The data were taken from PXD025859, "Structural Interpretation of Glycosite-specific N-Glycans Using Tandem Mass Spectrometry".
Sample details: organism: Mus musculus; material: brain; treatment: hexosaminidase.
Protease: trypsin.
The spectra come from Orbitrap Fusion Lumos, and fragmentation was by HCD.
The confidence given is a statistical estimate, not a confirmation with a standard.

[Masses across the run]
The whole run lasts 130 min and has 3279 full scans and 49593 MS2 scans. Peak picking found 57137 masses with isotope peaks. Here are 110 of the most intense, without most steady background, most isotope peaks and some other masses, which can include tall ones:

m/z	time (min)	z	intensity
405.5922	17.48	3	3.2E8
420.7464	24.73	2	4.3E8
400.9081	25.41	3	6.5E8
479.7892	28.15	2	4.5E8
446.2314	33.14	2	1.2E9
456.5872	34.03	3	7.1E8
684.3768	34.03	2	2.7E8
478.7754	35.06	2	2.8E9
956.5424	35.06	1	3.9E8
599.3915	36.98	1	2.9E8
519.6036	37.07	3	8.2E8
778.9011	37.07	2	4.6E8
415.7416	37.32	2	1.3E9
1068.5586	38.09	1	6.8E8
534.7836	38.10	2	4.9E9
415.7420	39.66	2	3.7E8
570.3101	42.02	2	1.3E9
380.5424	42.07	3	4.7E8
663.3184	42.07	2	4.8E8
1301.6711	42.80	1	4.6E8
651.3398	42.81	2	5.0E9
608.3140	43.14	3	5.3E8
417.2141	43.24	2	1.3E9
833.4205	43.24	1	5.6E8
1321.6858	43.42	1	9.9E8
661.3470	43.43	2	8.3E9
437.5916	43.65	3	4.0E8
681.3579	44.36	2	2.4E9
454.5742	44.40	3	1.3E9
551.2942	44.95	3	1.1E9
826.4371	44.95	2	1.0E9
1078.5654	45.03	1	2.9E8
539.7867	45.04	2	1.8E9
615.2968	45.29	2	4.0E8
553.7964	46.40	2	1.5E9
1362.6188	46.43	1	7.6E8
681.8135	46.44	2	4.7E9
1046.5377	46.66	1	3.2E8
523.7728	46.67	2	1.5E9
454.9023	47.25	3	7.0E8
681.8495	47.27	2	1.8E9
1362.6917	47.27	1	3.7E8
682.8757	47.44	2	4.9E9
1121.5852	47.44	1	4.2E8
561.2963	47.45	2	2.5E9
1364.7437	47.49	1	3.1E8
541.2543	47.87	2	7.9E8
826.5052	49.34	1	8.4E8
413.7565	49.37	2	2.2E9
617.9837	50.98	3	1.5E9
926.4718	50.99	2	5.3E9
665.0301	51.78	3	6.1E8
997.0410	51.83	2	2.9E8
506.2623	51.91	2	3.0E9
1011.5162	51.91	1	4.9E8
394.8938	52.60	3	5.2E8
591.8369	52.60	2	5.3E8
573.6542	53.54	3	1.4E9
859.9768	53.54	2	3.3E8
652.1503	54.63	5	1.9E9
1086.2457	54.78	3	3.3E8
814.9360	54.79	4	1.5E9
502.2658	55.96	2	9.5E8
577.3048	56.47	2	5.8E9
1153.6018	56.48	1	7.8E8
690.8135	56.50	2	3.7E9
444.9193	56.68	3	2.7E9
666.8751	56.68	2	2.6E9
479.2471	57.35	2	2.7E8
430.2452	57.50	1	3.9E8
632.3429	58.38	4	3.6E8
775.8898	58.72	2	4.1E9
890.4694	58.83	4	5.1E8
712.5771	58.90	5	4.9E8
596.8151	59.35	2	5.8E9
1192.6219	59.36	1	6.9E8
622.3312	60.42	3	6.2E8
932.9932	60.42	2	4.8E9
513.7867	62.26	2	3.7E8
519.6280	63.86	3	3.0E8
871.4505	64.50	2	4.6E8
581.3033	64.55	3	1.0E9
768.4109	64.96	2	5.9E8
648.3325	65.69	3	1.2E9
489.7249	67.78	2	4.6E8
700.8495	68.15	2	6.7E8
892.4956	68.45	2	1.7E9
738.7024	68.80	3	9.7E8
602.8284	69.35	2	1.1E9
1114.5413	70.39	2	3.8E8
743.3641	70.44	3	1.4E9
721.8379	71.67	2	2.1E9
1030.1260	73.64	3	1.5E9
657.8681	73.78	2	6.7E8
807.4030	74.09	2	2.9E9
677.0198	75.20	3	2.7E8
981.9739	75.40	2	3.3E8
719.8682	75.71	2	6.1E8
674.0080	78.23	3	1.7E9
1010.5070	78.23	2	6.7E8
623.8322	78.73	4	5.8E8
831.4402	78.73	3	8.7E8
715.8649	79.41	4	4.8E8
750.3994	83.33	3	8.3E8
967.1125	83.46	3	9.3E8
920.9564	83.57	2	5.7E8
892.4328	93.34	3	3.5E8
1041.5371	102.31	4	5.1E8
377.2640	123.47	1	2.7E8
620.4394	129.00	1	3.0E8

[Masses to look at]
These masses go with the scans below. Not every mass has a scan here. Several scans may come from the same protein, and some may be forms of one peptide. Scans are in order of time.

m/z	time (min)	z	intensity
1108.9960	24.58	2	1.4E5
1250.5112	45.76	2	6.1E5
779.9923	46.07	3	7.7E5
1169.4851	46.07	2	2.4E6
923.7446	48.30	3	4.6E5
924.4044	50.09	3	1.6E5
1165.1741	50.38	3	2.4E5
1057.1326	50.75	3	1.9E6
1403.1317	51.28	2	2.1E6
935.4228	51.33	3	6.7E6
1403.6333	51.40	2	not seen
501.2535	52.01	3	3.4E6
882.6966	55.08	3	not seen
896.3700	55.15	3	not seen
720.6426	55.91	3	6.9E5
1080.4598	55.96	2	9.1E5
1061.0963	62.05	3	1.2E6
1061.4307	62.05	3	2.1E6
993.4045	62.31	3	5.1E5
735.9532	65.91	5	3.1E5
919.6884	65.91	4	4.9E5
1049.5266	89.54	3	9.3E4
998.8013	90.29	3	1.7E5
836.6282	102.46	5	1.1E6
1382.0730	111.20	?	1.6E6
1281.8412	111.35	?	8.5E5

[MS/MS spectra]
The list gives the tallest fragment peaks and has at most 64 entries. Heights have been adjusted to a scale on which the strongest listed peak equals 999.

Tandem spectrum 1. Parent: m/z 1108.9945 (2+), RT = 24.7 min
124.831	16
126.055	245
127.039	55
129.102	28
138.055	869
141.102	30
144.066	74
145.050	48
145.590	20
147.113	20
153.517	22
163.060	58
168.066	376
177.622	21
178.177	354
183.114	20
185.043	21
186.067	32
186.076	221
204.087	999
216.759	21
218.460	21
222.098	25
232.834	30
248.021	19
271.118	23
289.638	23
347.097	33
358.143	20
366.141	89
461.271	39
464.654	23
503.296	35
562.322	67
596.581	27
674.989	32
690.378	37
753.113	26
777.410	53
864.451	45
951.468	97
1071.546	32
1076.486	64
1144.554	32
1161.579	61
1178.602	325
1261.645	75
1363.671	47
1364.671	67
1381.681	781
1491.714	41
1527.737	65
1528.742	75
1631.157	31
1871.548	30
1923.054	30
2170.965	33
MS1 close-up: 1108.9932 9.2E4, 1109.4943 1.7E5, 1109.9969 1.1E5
Top hit: LN[Glycan:HexNAc2Hex3Fuc1]SSSQTNSLK, 0.90
Protein: Neuronal pentraxin-1 (Nptx1, Q62443)
Annotated peaks: 204.087 (HexNAc), 138.055 (HexNAc fragment), 1381.681 (Y1), 168.066 (HexNAc-2H2O), 1178.602 (Y0), 186.076 (HexNAc-H2O), 951.468 (y9), 366.141 (HexHexNAc), 1528.742 (Y1+Fuc isotope), 144.066 (HexNAc fragment), 562.322 (y5), 1527.737 (Y1+Fuc), 777.410 (y7), 864.451 (y8), 461.271 (y4), 690.378 (y6), 129.102 (y1-H2O), 147.113 (y1)

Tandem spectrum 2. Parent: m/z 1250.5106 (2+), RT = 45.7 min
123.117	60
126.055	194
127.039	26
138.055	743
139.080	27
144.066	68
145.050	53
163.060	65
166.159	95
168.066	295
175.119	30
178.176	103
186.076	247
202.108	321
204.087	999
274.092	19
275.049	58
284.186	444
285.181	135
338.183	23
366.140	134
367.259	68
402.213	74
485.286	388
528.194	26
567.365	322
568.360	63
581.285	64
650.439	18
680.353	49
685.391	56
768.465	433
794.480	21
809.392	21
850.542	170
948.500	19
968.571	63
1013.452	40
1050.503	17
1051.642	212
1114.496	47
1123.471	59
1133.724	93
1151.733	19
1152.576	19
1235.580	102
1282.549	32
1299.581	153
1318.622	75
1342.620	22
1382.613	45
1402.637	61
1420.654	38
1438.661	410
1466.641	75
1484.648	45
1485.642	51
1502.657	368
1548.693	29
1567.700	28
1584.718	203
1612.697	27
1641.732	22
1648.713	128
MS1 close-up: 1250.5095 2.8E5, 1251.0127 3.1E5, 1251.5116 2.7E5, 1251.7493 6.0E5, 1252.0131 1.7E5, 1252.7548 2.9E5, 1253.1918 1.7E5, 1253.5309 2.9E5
Top hit: N[Glycan:HexNAc2Hex4Fuc1]ATGM[Oxidation]EVGWYR, 0.90
Protein: Myelin-oligodendrocyte glycoprotein (Mog, Q61885)
Annotated peaks: 204.087 (HexNAc), 138.055 (HexNAc fragment), 1502.657 (Y1), 168.066 (HexNAc-2H2O), 186.076 (HexNAc-H2O), 1299.581 (Y0), 366.140 (HexHexNAc), 1648.713 (Y1+Fuc), 144.066 (HexNAc fragment), 581.285 (y4), 680.353 (y5), 1114.496 (y9), 1013.452 (y8), 175.119 (y1), 528.194 (Hex2HexNAc), 338.183 (y2), 809.392 (y6), 1050.503 (y9-CH4SO)

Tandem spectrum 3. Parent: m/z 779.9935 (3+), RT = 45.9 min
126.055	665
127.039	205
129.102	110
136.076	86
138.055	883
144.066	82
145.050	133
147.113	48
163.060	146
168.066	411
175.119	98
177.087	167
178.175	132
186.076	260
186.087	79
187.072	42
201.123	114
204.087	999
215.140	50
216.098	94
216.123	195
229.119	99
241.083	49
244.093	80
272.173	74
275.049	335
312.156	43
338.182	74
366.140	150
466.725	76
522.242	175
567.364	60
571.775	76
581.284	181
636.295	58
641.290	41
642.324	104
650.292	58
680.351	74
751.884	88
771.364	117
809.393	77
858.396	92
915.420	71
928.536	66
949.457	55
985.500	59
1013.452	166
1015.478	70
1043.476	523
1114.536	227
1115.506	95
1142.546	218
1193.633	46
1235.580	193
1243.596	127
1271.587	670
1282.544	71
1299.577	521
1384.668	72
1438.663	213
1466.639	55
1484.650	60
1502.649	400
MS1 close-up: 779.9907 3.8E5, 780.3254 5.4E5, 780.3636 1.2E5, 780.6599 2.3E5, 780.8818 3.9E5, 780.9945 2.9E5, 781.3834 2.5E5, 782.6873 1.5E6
Top hit: N[Glycan:HexNAc2Hex3Fuc1]ATGM[Oxidation]EVGWYR, 0.90
Protein: Myelin-oligodendrocyte glycoprotein (Mog, Q61885)
Annotated peaks: 204.087 (HexNAc), 138.055 (HexNAc fragment), 1299.577 (Y0), 168.066 (HexNAc-2H2O), 1502.649 (Y1), 186.076 (HexNAc-H2O), 581.284 (y4), 1013.452 (y8), 366.140 (HexHexNAc), 201.123 (internal EV-CO), 229.119 (internal EV), 175.119 (y1), 136.076 (immonium Y), 144.066 (HexNAc fragment), 186.087 (b2), 809.393 (y6), 680.351 (y5), 338.182 (y2), 650.292 (Y0^2), 949.457 (y8-CH4SO)

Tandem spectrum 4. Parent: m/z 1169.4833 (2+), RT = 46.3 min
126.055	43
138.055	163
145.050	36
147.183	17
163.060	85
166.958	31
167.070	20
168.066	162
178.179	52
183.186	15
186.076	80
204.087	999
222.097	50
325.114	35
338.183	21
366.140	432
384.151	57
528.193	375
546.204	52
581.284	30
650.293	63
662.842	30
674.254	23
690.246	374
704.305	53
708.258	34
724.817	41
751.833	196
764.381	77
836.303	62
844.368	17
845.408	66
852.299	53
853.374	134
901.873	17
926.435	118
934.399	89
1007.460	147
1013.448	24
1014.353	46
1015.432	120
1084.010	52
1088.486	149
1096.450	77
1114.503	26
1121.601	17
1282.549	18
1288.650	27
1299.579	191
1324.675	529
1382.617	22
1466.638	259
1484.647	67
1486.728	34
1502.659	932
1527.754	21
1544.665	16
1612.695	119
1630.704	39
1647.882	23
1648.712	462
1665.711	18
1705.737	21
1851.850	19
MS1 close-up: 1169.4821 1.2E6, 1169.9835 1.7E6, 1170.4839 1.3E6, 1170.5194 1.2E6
Top hit: N[Glycan:HexNAc2Hex3Fuc1]ATGM[Oxidation]EVGWYR, 0.90
Protein: Myelin-oligodendrocyte glycoprotein (Mog, Q61885)
Annotated peaks: 204.087 (HexNAc), 1502.659 (Y1), 1648.712 (Y1+Fuc), 366.140 (HexHexNAc), 528.193 (Hex2HexNAc), 751.833 (Y1^2), 1299.579 (Y0), 138.055 (HexNAc fragment), 168.066 (HexNAc-2H2O), 853.374 (Y2^2), 1015.432 (Y4^2), 934.399 (Y3^2), 186.076 (HexNAc-H2O), 1096.450 (Y5^2), 650.293 (Y0^2), 581.284 (y4), 1114.503 (y9), 1013.448 (y8), 1705.737 (Y2), 338.183 (y2)

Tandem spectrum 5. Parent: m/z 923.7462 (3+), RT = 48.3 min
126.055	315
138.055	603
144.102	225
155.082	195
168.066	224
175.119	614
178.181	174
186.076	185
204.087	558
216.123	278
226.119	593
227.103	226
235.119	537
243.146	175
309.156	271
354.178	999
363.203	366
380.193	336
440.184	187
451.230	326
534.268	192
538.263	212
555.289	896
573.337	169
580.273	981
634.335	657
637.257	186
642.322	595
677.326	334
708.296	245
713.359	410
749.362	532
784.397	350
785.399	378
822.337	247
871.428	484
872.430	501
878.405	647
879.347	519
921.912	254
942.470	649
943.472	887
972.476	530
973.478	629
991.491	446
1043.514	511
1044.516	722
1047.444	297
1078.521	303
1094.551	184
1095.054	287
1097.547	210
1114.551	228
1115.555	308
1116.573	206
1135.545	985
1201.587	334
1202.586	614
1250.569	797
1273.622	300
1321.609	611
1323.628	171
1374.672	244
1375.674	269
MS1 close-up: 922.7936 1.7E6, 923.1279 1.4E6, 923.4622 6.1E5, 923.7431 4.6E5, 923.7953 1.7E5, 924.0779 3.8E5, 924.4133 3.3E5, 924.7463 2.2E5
Top hit: HPSDEAANGPASGEQADGSLEDSC[Carbamidomethyl]IVR, 0.99
Protein: Sphingomyelin phosphodiesterase 3 (Smpd3, Q9JJY3)
Annotated peaks: 1135.545 (y10), 1250.569 (y11), 634.335 (y5), 878.405 (y7), 973.478 (y8-H2O), 175.119 (y1), 1321.609 (y12), 226.119 (internal GPA), 235.119 (b2), 749.362 (y6), 991.491 (y8), 1078.521 (y9), 1047.444 (b11), 309.156 (y5-NH3^2), 822.337 (b8), 708.296 (b7), 440.184 (b9^2), 637.257 (b6)

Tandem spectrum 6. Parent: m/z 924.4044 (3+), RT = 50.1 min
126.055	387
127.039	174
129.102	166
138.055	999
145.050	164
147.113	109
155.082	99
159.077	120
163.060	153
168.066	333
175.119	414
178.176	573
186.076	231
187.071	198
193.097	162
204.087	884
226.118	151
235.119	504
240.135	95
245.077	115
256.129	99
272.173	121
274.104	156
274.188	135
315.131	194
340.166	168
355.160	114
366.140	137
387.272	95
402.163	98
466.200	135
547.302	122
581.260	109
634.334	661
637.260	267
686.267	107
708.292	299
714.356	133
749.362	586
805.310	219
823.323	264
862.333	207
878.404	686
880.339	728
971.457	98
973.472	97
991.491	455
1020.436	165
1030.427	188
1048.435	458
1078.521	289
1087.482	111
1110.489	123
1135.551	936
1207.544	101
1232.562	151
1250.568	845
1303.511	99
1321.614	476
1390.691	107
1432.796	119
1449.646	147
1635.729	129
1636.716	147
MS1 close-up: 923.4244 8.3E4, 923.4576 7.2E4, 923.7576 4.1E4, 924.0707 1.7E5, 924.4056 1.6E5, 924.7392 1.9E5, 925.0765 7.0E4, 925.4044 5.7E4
Top hit: HPSDEAAN[Deamidated]GPASGEQADGSLEDSC[Carbamidomethyl]IVR as its M+1 isotope, 0.90
Protein: Sphingomyelin phosphodiesterase 3 (Smpd3, Q9JJY3)
Annotated peaks: 1135.551 (y10), 1250.568 (y11), 880.339 (b9), 878.404 (y7), 634.334 (y5), 749.362 (y6), 235.119 (b2), 1321.614 (y12), 1048.435 (b11), 991.491 (y8), 175.119 (y1), 708.292 (b7), 1078.521 (y9), 637.260 (b6), 823.323 (b8), 805.310 (b8-H2O), 862.333 (b9-H2O), 187.071 (internal AN[Deamidated]), 315.131 (internal GEQ), 1030.427 (b11-H2O), 1020.436 (a11), 274.104 (internal SGE), 226.118 (internal GPA), 1232.562 (y11-H2O), 274.188 (y2), 1635.729 (y15), 547.302 (y4), 159.077 (internal AS), 245.077 (internal DE), 256.129 (internal PAS), 1303.511 (b14-H2O), 155.082 (internal GP), 402.163 (internal SGEQ), 973.472 (y8-H2O), 387.272 (y3)

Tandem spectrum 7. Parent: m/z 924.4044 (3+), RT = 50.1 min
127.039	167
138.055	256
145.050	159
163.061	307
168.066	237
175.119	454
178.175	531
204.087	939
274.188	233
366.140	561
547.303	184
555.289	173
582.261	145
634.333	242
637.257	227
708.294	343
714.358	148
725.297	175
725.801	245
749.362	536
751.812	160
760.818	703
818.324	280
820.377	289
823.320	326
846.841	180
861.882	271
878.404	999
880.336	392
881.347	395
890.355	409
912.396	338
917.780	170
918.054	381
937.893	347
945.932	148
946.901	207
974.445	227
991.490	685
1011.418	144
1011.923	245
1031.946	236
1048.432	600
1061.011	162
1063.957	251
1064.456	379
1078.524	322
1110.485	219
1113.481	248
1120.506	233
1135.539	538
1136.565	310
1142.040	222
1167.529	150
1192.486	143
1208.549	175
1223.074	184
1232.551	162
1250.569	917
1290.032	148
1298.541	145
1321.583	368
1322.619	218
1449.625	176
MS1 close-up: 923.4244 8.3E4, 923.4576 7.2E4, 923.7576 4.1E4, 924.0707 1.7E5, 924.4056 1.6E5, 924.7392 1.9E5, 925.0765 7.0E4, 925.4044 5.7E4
Top hit: HPSDEAAN[Deamidated]GPASGEQADGSLEDSC[Carbamidomethyl]IVR as its M+1 isotope, 0.90
Protein: Sphingomyelin phosphodiesterase 3 (Smpd3, Q9JJY3)
Annotated peaks: 878.404 (y7), 1250.569 (y11), 760.818 (b16^2), 991.490 (y8), 1048.432 (b11), 1135.539 (y10), 749.362 (y6), 175.119 (y1), 890.355 (b19^2), 881.347 (b19-H2O^2), 880.336 (b9), 918.054 (p-H2O^3), 937.893 (b20-H2O^2), 708.294 (b7), 823.320 (b8), 1078.524 (y9), 818.324 (b17^2), 861.882 (y16^2), 725.801 (b15^2 isotope), 1011.923 (b21^2 isotope), 634.333 (y5), 1031.946 (y20^2), 274.188 (y2), 637.257 (b6), 974.445 (y19^2), 946.901 (b20^2), 547.303 (y4), 846.841 (b18^2), 725.297 (b15^2), 1232.551 (y11-H2O), 751.812 (b16-H2O^2), 945.932 (y18^2), 1290.032 (b26-NH3^2), 1298.541 (b26^2), 1011.418 (b21^2), 1192.486 (b13)

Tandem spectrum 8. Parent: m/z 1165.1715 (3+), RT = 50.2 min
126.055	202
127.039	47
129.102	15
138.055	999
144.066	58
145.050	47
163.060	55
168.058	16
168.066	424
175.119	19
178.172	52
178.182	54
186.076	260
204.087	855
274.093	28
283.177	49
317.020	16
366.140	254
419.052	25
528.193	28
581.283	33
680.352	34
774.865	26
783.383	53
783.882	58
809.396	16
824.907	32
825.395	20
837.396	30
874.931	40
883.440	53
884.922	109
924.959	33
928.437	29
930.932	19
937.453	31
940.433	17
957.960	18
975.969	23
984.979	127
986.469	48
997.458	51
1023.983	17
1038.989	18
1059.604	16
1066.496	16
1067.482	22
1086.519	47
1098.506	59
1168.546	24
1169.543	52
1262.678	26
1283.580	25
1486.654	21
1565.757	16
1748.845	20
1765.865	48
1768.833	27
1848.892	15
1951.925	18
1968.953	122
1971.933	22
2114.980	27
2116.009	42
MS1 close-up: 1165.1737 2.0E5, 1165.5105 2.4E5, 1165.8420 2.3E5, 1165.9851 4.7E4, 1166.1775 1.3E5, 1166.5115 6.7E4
Top hit: ISPGKNATGMEVGWYR with an N-glycan of about 1728 Da, composition not settled, 0.90
Protein: Myelin-oligodendrocyte glycoprotein (Mog, Q61885)
Annotated peaks: 138.055 (HexNAc fragment), 204.087 (HexNAc), 168.066 (HexNAc-2H2O), 186.076 (HexNAc-H2O), 366.140 (HexHexNAc), 984.979 (Y1^2), 1968.953 (Y1), 1098.506 (y9), 144.066 (HexNAc fragment), 783.882 (y14^2 isotope), 783.383 (y14^2), 883.440 (Y0^2), 1169.543 (y10), 997.458 (y8), 283.177 (internal PGK), 1765.865 (Y0), 1086.519 (b11), 680.352 (y5), 581.283 (y4), 528.193 (Hex2HexNAc), 774.865 (y14-NH3^2), 1283.580 (y11), 175.119 (y1), 940.433 (y7), 809.396 (y6), 1565.757 (y14)

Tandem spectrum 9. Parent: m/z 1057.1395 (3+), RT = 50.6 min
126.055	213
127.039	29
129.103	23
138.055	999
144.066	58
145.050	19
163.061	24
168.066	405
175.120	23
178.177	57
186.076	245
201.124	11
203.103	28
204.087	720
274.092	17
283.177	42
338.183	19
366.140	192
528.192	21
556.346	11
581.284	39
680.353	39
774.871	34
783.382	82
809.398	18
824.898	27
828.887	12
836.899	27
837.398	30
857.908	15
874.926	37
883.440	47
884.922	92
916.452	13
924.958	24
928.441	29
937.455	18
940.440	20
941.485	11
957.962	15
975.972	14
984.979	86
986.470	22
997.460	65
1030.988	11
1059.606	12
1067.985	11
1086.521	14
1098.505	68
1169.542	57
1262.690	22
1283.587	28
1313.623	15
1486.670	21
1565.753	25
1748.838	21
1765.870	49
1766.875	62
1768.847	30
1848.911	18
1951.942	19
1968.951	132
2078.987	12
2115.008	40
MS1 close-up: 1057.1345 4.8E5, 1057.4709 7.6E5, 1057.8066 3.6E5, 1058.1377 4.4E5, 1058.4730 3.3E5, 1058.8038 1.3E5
Top hit: ISPGKNATGMEVGWYR plus an N-glycan near 1404 Da; its composition is open, 0.90
Protein: Myelin-oligodendrocyte glycoprotein (Mog, Q61885)
Annotated peaks: 138.055 (HexNAc fragment), 204.087 (HexNAc), 168.066 (HexNAc-2H2O), 186.076 (HexNAc-H2O), 366.140 (HexHexNAc), 1968.951 (Y1), 984.979 (Y1^2), 783.382 (y14^2), 1098.505 (y9), 997.460 (y8), 1766.875 (Y0 isotope), 144.066 (HexNAc fragment), 1169.542 (y10), 1765.870 (Y0), 883.440 (Y0^2), 283.177 (internal PGK), 2115.008 (Y1+Fuc), 680.353 (y5), 581.284 (y4), 774.871 (y14-NH3^2), 1283.587 (y11), 1565.753 (y14), 175.120 (y1), 528.192 (Hex2HexNAc), 940.440 (y7), 338.183 (y2), 809.398 (y6), 1086.521 (b11), 201.124 (b2)

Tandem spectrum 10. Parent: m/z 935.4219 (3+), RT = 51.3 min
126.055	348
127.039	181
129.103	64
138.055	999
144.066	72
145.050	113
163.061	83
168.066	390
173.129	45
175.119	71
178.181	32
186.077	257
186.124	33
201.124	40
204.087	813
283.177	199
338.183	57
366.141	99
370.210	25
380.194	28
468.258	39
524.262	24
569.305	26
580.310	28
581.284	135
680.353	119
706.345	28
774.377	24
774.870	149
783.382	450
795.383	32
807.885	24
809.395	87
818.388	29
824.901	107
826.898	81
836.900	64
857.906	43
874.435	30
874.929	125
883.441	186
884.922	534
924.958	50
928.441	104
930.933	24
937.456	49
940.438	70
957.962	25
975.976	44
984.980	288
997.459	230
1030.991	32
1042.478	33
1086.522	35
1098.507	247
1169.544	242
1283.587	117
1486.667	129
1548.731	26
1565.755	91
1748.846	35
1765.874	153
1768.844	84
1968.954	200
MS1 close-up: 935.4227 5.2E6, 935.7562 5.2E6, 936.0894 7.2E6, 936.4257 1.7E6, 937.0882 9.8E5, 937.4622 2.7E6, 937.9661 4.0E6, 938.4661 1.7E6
Top hit: ISPGKN[Glycan:HexNAc2Hex3Fuc1]ATGMEVGWYR, 0.90
Protein: Myelin-oligodendrocyte glycoprotein (Mog, Q61885)
Annotated peaks: 138.055 (HexNAc fragment), 204.087 (HexNAc), 783.382 (y14^2), 168.066 (HexNAc-2H2O), 984.980 (Y1^2), 186.077 (HexNAc-H2O), 1098.507 (y9), 1169.544 (y10), 997.459 (y8), 1968.954 (Y1), 283.177 (internal PGK), 883.441 (Y0^2), 1765.874 (Y0), 774.870 (y14-NH3^2), 581.284 (y4), 680.353 (y5), 1283.587 (y11), 366.141 (HexHexNAc), 1565.755 (y14), 809.395 (y6), 826.898 (y15^2), 144.066 (HexNAc fragment), 175.119 (y1), 940.438 (y7), 338.183 (y2), 173.129 (a2), 201.124 (b2), 468.258 (internal PGKNA), 1086.522 (b11), 186.124 (internal GK), 818.388 (y15-NH3^2), 706.345 (y12^2), 580.310 (b6-NH3), 569.305 (internal PGKNAT), 1548.731 (y14-NH3), 370.210 (internal SPGK), 524.262 (y3), 774.377 (y14-H2O^2)

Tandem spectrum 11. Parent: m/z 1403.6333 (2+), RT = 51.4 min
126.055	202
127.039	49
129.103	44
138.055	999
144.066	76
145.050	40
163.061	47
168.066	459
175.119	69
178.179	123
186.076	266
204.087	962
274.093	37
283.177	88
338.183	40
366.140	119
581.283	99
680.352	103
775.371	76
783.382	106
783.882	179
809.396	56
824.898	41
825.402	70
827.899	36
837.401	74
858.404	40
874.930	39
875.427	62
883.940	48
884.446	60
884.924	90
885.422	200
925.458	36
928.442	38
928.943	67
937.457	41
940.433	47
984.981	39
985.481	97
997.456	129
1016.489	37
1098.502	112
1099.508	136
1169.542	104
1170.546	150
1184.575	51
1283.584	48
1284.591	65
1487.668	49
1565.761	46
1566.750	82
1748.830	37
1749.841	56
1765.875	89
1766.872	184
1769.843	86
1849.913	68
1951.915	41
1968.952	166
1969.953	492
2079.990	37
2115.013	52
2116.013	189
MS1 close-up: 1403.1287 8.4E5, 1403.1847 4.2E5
Top hit: ISPGKN[Glycan:HexNAc2Hex3Fuc1]ATGMEVGWYR as its M+2 isotope, 0.90
Protein: Myelin-oligodendrocyte glycoprotein (Mog, Q61885)
Annotated peaks: 138.055 (HexNAc fragment), 204.087 (HexNAc), 1969.953 (Y1 isotope), 168.066 (HexNAc-2H2O), 186.076 (HexNAc-H2O), 2116.013 (Y1+Fuc isotope), 1766.872 (Y0 isotope), 783.882 (y14^2 isotope), 1968.952 (Y1), 1170.546 (y10 isotope), 1099.508 (y9 isotope), 997.456 (y8), 366.140 (HexHexNAc), 1098.502 (y9), 783.382 (y14^2), 1169.542 (y10), 680.352 (y5), 581.283 (y4), 985.481 (Y1^2 isotope), 1765.875 (Y0), 283.177 (internal PGK), 144.066 (HexNAc fragment), 175.119 (y1), 1284.591 (y11 isotope), 809.396 (y6), 2115.013 (Y1+Fuc), 1283.584 (y11), 940.433 (y7), 1565.761 (y14), 338.183 (y2), 984.981 (Y1^2)

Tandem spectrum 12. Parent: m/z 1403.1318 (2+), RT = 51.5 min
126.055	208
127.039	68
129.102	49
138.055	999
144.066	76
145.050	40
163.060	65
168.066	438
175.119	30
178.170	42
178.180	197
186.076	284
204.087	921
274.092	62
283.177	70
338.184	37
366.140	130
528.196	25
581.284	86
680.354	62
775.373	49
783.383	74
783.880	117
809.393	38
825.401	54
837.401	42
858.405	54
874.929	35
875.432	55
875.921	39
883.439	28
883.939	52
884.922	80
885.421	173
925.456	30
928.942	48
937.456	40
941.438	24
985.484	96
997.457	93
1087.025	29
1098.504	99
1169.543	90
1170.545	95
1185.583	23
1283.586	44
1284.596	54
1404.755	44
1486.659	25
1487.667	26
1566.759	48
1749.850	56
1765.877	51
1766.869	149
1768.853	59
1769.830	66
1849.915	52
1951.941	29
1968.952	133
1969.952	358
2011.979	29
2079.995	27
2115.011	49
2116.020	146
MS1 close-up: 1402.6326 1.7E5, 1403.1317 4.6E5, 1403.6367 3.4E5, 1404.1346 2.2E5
Top hit: ISPGKN[Glycan:HexNAc2Hex3Fuc1]ATGMEVGWYR as its M+1 isotope, 0.90
Protein: Myelin-oligodendrocyte glycoprotein (Mog, Q61885)
Annotated peaks: 138.055 (HexNAc fragment), 204.087 (HexNAc), 168.066 (HexNAc-2H2O), 1969.952 (Y1 isotope), 186.076 (HexNAc-H2O), 1766.869 (Y0 isotope), 2116.020 (Y1+Fuc isotope), 1968.952 (Y1), 366.140 (HexHexNAc), 783.880 (y14^2 isotope), 1098.504 (y9), 1170.545 (y10 isotope), 997.457 (y8), 1169.543 (y10), 581.284 (y4), 144.066 (HexNAc fragment), 783.383 (y14^2), 283.177 (internal PGK), 680.354 (y5), 1284.596 (y11 isotope), 883.939 (Y0^2 isotope), 1765.877 (Y0), 2115.011 (Y1+Fuc), 1283.586 (y11), 809.393 (y6), 338.184 (y2), 175.119 (y1), 883.439 (Y0^2), 528.196 (Hex2HexNAc)

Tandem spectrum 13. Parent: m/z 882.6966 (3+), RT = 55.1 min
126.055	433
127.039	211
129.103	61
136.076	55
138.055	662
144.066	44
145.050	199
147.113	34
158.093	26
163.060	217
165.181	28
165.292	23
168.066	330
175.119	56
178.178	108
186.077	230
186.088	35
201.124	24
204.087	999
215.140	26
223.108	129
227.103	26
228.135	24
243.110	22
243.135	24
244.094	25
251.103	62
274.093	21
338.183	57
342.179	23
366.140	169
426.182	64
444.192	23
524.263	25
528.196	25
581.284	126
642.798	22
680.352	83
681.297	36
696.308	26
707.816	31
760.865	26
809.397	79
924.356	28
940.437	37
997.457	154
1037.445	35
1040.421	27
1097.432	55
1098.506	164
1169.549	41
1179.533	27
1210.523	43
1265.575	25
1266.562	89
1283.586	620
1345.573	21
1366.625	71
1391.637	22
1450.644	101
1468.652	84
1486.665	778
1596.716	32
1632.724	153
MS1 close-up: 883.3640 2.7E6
Top hit: N[Glycan:HexNAc2Hex5Fuc1]ATGMEVGWYR, 0.90
Protein: Myelin-oligodendrocyte glycoprotein (Mog, Q61885)
Annotated peaks: 204.087 (HexNAc), 1486.665 (Y1), 138.055 (HexNAc fragment), 1283.586 (Y0), 168.066 (HexNAc-2H2O), 186.077 (HexNAc-H2O), 366.140 (HexHexNAc), 1098.506 (y9), 997.457 (y8), 1632.724 (Y1+Fuc), 581.284 (y4), 680.352 (y5), 809.397 (y6), 338.183 (y2), 175.119 (y1), 136.076 (immonium Y), 144.066 (HexNAc fragment), 1169.549 (y10), 940.437 (y7), 186.088 (b2), 158.093 (a2), 524.263 (y3), 528.196 (Hex2HexNAc)

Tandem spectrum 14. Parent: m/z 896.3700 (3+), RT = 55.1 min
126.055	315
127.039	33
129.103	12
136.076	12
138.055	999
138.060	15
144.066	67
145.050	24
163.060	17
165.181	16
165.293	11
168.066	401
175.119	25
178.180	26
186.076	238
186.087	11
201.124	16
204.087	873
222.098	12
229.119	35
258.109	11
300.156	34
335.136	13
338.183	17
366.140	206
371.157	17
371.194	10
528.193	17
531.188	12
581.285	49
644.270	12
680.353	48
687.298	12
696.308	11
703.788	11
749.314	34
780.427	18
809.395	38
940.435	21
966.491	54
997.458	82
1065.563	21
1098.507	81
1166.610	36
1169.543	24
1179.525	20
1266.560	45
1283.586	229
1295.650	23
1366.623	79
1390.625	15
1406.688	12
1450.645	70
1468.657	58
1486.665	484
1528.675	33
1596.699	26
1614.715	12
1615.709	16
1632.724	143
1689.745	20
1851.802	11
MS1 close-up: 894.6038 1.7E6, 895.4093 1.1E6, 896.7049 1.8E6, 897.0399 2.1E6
Top hit: N[Glycan:HexNAc3Hex4Fuc1]ATGMEVGWYR, 0.90
Protein: Myelin-oligodendrocyte glycoprotein (Mog, Q61885)
Annotated peaks: 138.055 (HexNAc fragment), 204.087 (HexNAc), 1486.665 (Y1), 168.066 (HexNAc-2H2O), 186.076 (HexNAc-H2O), 1283.586 (Y0), 366.140 (HexHexNAc), 1632.724 (Y1+Fuc), 997.458 (y8), 1098.507 (y9), 144.066 (HexNAc fragment), 581.285 (y4), 680.353 (y5), 809.395 (y6), 229.119 (internal EV), 175.119 (y1), 1169.543 (y10), 940.435 (y7), 1689.745 (Y2), 338.183 (y2), 528.193 (Hex2HexNAc), 201.124 (internal EV-CO), 136.076 (immonium Y), 1851.802 (Y3), 186.087 (b2)

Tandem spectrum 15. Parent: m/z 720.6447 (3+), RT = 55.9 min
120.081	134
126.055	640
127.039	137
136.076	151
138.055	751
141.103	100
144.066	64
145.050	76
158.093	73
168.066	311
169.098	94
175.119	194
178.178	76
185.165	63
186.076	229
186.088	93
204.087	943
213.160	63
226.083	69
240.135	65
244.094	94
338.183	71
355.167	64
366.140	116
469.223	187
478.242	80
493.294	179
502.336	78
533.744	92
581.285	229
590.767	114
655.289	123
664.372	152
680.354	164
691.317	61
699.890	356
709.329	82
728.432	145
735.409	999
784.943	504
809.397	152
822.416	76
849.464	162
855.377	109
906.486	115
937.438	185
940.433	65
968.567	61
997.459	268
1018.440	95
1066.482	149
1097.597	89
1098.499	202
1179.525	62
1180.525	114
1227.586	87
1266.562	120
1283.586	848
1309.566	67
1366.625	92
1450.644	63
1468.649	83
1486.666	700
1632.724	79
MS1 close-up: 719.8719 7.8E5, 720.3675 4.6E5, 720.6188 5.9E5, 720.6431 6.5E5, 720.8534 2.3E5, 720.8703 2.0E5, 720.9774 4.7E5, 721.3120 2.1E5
Top hit: N[Glycan:HexNAc2Hex2Fuc1]ATGMEVGWYR, 0.90
Protein: Myelin-oligodendrocyte glycoprotein (Mog, Q61885)
Annotated peaks: 204.087 (HexNAc), 1283.586 (Y0), 138.055 (HexNAc fragment), 1486.666 (Y1), 168.066 (HexNAc-2H2O), 997.459 (y8), 186.076 (HexNAc-H2O), 581.285 (y4), 1098.499 (y9), 175.119 (y1), 680.354 (y5), 809.397 (y6), 136.076 (immonium Y), 366.140 (HexHexNAc), 186.088 (b2), 1632.724 (Y1+Fuc), 158.093 (a2), 338.183 (y2), 940.433 (y7), 144.066 (HexNAc fragment)

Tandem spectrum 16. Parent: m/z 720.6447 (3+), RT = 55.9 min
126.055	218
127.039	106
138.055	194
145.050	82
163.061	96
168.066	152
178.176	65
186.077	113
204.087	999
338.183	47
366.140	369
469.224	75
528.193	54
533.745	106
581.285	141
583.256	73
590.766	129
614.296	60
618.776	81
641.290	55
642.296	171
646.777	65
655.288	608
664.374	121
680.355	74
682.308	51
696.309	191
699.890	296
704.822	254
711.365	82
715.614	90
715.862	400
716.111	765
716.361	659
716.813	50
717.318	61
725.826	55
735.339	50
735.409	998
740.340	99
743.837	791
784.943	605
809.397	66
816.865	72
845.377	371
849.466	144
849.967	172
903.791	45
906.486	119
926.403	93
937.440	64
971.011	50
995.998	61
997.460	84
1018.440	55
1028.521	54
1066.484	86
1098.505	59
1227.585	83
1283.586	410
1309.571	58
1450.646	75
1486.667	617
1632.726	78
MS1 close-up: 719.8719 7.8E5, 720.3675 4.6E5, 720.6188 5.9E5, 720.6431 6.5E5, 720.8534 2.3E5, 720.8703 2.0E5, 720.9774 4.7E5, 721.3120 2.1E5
Top hit: N[Glycan:HexNAc2Hex2Fuc1]ATGMEVGWYR, 0.90
Protein: Myelin-oligodendrocyte glycoprotein (Mog, Q61885)
Annotated peaks: 204.087 (HexNAc), 743.837 (Y1^2), 1486.667 (Y1), 1283.586 (Y0), 845.377 (Y2^2), 366.140 (HexHexNAc), 138.055 (HexNAc fragment), 642.296 (Y0^2), 168.066 (HexNAc-2H2O), 581.285 (y4), 186.077 (HexNAc-H2O), 926.403 (Y3^2), 997.460 (y8), 1632.726 (Y1+Fuc), 680.355 (y5), 816.865 (Y1+Fuc^2), 809.397 (y6), 1098.505 (y9), 528.193 (Hex2HexNAc), 338.183 (y2)

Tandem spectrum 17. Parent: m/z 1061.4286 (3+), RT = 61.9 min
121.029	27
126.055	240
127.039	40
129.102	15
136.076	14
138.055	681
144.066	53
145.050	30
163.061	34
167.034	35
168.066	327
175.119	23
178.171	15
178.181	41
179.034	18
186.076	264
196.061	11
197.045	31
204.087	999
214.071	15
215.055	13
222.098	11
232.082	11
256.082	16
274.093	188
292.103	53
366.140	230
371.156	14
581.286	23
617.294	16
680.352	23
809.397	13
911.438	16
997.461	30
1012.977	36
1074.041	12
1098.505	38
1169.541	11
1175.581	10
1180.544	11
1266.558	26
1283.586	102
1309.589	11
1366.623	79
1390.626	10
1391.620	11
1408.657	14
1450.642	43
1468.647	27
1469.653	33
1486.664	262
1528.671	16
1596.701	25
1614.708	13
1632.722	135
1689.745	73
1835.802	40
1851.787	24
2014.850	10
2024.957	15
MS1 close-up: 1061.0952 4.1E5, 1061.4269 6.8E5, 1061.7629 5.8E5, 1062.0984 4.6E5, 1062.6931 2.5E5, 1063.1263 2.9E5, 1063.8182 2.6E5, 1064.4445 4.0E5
Top hit: N[Glycan:HexNAc4Hex4Fuc1NeuAc1]ATGMEVGWYR as its M+1 isotope, 0.90
Protein: Myelin-oligodendrocyte glycoprotein (Mog, Q61885)
Annotated peaks: 204.087 (HexNAc), 138.055 (HexNAc fragment), 168.066 (HexNAc-2H2O), 186.076 (HexNAc-H2O), 1486.664 (Y1), 366.140 (HexHexNAc), 274.093 (NeuAc-H2O), 1632.722 (Y1+Fuc), 1283.586 (Y0), 1689.745 (Y2), 144.066 (HexNAc fragment), 292.103 (NeuAc), 1835.802 (Y2+Fuc), 1098.505 (y9), 997.461 (y8), 1851.787 (Y3), 680.352 (y5), 581.286 (y4), 175.119 (y1), 136.076 (immonium Y), 809.397 (y6), 1169.541 (y10)

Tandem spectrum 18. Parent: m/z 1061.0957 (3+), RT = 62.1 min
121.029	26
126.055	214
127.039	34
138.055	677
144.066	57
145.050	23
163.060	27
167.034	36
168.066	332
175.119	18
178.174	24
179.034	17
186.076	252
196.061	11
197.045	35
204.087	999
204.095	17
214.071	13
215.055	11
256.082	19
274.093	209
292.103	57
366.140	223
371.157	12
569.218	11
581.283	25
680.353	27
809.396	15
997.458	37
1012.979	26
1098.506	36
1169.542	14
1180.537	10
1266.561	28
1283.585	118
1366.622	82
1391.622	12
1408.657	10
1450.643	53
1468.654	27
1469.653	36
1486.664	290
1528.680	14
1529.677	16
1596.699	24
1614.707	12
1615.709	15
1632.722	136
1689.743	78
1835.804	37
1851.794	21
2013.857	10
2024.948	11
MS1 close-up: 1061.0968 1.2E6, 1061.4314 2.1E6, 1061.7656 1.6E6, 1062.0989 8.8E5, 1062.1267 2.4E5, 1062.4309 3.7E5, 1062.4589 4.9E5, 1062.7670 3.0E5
Top hit: N[Glycan:HexNAc4Hex4Fuc1NeuAc1]ATGMEVGWYR, 0.90
Protein: Myelin-oligodendrocyte glycoprotein (Mog, Q61885)
Annotated peaks: 204.087 (HexNAc), 138.055 (HexNAc fragment), 168.066 (HexNAc-2H2O), 1486.664 (Y1), 186.076 (HexNAc-H2O), 366.140 (HexHexNAc), 274.093 (NeuAc-H2O), 1632.722 (Y1+Fuc), 1283.585 (Y0), 1689.743 (Y2), 292.103 (NeuAc), 144.066 (HexNAc fragment), 997.458 (y8), 1835.804 (Y2+Fuc), 1098.506 (y9), 680.353 (y5), 581.283 (y4), 1851.794 (Y3), 175.119 (y1), 809.396 (y6), 1169.542 (y10), 2013.857 (Y4)

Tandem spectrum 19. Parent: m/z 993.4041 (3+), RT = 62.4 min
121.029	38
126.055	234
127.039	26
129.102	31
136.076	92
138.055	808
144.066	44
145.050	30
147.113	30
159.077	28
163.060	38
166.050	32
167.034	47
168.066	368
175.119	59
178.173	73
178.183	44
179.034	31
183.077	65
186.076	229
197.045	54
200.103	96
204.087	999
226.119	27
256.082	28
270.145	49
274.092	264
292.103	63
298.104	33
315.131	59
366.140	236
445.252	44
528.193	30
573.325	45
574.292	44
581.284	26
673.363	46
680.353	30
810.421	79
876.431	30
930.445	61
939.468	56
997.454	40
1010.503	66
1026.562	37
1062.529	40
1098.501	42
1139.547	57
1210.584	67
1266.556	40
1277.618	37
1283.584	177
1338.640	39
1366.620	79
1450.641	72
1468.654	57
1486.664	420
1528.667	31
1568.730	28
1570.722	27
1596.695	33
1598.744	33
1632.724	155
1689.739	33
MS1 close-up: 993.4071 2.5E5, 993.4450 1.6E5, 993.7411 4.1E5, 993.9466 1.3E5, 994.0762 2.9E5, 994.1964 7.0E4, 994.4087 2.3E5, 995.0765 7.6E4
Top hit: N[Glycan:HexNAc3Hex4Fuc1NeuAc1]ATGMEVGWYR, 0.90
Protein: Myelin-oligodendrocyte glycoprotein (Mog, Q61885)
Annotated peaks: 204.087 (HexNAc), 138.055 (HexNAc fragment), 1486.664 (Y1), 168.066 (HexNAc-2H2O), 274.092 (NeuAc-H2O), 366.140 (HexHexNAc), 186.076 (HexNAc-H2O), 1283.584 (Y0), 1632.724 (Y1+Fuc), 136.076 (immonium Y), 292.103 (NeuAc), 175.119 (y1), 144.066 (HexNAc fragment), 1098.501 (y9), 997.454 (y8), 1689.739 (Y2), 528.193 (Hex2HexNAc), 680.353 (y5), 159.077 (internal TG), 581.284 (y4)

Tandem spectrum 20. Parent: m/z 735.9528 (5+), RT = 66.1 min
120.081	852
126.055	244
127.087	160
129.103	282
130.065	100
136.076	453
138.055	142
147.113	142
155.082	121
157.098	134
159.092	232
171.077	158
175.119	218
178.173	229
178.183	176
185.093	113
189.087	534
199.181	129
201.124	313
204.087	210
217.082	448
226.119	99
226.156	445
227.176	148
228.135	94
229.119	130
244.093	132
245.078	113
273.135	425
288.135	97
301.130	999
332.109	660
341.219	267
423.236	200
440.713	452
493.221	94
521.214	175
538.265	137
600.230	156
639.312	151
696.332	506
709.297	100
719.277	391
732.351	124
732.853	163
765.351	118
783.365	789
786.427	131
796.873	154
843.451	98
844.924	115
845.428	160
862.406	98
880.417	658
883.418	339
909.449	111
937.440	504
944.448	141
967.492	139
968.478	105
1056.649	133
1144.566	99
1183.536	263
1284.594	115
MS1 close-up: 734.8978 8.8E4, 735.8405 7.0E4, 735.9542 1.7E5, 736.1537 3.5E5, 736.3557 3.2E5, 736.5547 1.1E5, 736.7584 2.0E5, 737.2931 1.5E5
Top hit: SEDLSSGVPKPPAASILHSHSYSDEFGPSGTDFTR, 0.90
Protein: Ras/Rap GTPase-activating protein SynGAP (Syngap1, F6SEU4)
Annotated peaks: 120.081 (immonium F), 783.365 (y7), 332.109 (b3), 880.417 (y8), 189.087 (a2), 696.332 (y6), 937.440 (y9), 136.076 (immonium Y), 440.713 (y8^2), 217.082 (b2), 226.156 (internal PK), 201.124 (internal LS), 129.103 (internal GV-CO), 175.119 (y1), 423.236 (y3), 127.087 (internal GP-CO), 639.312 (y5), 227.176 (internal IL), 538.265 (y4), 157.098 (internal GV), 229.119 (internal DL), 199.181 (internal IL-CO), 732.351 (p-H2O^5), 155.082 (internal GP), 765.351 (y7-H2O), 245.078 (internal ED), 185.093 (internal PS), 862.406 (y8-H2O)

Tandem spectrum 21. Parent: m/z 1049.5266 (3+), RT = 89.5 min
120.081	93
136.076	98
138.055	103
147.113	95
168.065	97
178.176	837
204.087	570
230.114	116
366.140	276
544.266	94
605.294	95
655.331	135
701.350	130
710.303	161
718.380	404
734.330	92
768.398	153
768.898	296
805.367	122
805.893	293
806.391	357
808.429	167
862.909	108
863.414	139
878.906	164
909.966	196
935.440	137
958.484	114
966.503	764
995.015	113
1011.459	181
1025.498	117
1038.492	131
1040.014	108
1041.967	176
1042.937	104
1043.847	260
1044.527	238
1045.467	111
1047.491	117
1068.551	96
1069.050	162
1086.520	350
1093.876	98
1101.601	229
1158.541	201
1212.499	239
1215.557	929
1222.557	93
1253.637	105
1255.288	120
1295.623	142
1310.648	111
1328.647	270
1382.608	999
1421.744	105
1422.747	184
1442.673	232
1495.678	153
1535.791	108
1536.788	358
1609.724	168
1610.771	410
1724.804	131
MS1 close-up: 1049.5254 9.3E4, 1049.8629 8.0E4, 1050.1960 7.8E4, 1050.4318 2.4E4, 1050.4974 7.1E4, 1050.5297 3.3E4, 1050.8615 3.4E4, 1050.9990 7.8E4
Top hit: FQ[Deamidated]EHLQLQNLGINPANIGFSTLTMESDK, 0.30; FQEHLQLQ[Deamidated]NLGINPANIGFSTLTMESDK, 0.30; FQEHLQ[Deamidated]LQNLGINPANIGFSTLTMESDK, 0.20
The peaks do not settle the modification site.
Protein: Clathrin heavy chain 1 (Cltc, Q68FD5), if the peptide is right
Annotated peaks (first sequence): 1215.557 (y11), 966.503 (b17^2), 1610.771 (y15), 1536.788 (b13), 806.391 (y15^2 isotope), 768.898 (b13^2), 805.893 (y15^2), 1328.647 (y12), 1043.847 (p-NH3^3), 1442.673 (y13), 1158.541 (y10), 909.966 (b16^2), 1422.747 (b12), 1011.459 (y9), 808.429 (b14-H2O^2), 1069.050 (b19^2 isotope), 710.303 (y6), 863.414 (y16^2 isotope), 655.331 (b11^2), 1724.804 (y16), 805.367 (y7-H2O), 1025.498 (b8), 995.015 (b18^2), 1310.648 (y12-H2O), 862.909 (y16^2), 1068.551 (b19^2), 147.113 (y1), 120.081 (immonium F)

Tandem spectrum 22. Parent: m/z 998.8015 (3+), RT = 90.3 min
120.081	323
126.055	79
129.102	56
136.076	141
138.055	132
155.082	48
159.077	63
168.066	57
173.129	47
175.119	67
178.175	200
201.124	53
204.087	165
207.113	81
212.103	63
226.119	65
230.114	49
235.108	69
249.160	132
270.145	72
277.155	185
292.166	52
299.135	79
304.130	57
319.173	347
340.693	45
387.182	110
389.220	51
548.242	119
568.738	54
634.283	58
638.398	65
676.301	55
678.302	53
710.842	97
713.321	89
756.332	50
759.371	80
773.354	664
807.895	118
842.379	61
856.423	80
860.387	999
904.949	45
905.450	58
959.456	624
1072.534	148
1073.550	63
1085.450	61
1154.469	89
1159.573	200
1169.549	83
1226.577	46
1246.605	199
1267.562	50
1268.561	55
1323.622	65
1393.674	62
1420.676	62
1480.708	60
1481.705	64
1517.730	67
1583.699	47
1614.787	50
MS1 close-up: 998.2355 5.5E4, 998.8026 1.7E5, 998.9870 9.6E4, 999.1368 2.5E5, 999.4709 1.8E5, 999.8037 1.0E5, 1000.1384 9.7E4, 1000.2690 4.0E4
Top hit: IYIDS[Phospho]PTNTSISAASFSSLVSPQGGDGSR, 0.85
Protein: Sphingomyelin phosphodiesterase 3 (Smpd3, Q9JJY3)
Annotated peaks: 860.387 (y9), 773.354 (y8), 959.456 (y10), 319.173 (y3), 120.081 (immonium F), 1159.573 (y12), 1246.605 (y13), 277.155 (b2), 1072.534 (y11), 136.076 (immonium Y), 249.160 (a2), 548.242 (y6), 387.182 (y8^2), 1154.469 (b10-H2O), 207.113 (internal SF-CO), 235.108 (internal SF), 175.119 (y1), 226.119 (internal PQ), 1481.705 (y15 isotope), 159.077 (internal SA), 212.103 (internal SAA-H2O), 1393.674 (y14), 1085.450 (b9), 842.379 (y9-H2O), 1480.708 (y15), 676.301 (y7), 1268.561 (b11-H2O isotope), 201.124 (internal SI), 756.332 (y8-NH3), 1267.562 (b11-H2O), 230.114 (internal SAA), 1583.699 (b15-H2O), 173.129 (internal SI-CO)

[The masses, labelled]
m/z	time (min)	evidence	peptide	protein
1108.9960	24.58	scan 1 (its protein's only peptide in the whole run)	LN[Glycan:HexNAc2Hex3Fuc1]SSSQTNSLK	Nptx1 (rests on one peptide)
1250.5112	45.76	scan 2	N[Glycan:HexNAc2Hex4Fuc1]ATGM[Oxidation]EVGWYR	Mog
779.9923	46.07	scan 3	N[Glycan:HexNAc2Hex3Fuc1]ATGM[Oxidation]EVGWYR	Mog
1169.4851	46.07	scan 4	N[Glycan:HexNAc2Hex3Fuc1]ATGM[Oxidation]EVGWYR	Mog
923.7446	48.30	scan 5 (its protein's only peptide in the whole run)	HPSDEAANGPASGEQADGSLEDSC[Carbamidomethyl]IVR	Smpd3 (rests on one peptide)
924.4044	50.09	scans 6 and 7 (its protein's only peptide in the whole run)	HPSDEAAN[Deamidated]GPASGEQADGSLEDSC[Carbamidomethyl]IVR as its M+1 isotope	Smpd3 (rests on one peptide)
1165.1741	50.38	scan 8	ISPGKNATGMEVGWYR, glycosylated (about 1728 Da of glycan, composition uncertain)	Mog
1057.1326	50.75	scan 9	ISPGKNATGMEVGWYR with an N-glycan of about 1404 Da, composition not settled	Mog
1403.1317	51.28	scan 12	ISPGKN[Glycan:HexNAc2Hex3Fuc1]ATGMEVGWYR as its M+1 isotope	Mog
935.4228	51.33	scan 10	ISPGKN[Glycan:HexNAc2Hex3Fuc1]ATGMEVGWYR	Mog
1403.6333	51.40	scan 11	ISPGKN[Glycan:HexNAc2Hex3Fuc1]ATGMEVGWYR as its M+2 isotope	Mog
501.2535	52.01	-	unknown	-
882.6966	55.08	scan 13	N[Glycan:HexNAc2Hex5Fuc1]ATGMEVGWYR	Mog
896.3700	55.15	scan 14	N[Glycan:HexNAc3Hex4Fuc1]ATGMEVGWYR	Mog
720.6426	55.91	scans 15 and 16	N[Glycan:HexNAc2Hex2Fuc1]ATGMEVGWYR	Mog
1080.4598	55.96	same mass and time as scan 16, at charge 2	N[Glycan:HexNAc2Hex2Fuc1]ATGMEVGWYR	Mog
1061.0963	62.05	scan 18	N[Glycan:HexNAc4Hex4Fuc1NeuAc1]ATGMEVGWYR	Mog
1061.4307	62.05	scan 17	N[Glycan:HexNAc4Hex4Fuc1NeuAc1]ATGMEVGWYR as its M+1 isotope	Mog
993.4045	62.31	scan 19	N[Glycan:HexNAc3Hex4Fuc1NeuAc1]ATGMEVGWYR	Mog
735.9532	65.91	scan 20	SEDLSSGVPKPPAASILHSHSYSDEFGPSGTDFTR	Syngap1
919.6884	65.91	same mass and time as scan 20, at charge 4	SEDLSSGVPKPPAASILHSHSYSDEFGPSGTDFTR	Syngap1
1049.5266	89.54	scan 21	FQ[Deamidated]EHLQLQNLGINPANIGFSTLTMESDK (only a guess)	Cltc, if the peptide is right
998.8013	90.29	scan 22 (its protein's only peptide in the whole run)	IYIDS[Phospho]PTNTSISAASFSSLVSPQGGDGSR	Smpd3 (rests on one peptide)
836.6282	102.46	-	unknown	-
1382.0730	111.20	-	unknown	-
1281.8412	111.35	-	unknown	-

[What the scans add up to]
- Scans 2, 3, 4, 8, 9, 10, 11, 12, 13, 14, 15, 16, 17, 18 and 19: 2 peptides of Myelin-oligodendrocyte glycoprotein (Mog, Q61885). These scans cover residues 54-69 of its 246 residues.
- Scans 5, 6, 7 and 22: 2 peptides of Sphingomyelin phosphodiesterase 3 (Smpd3, Q9JJY3). These scans cover residues 169-197 and 218-244 of its 655 residues.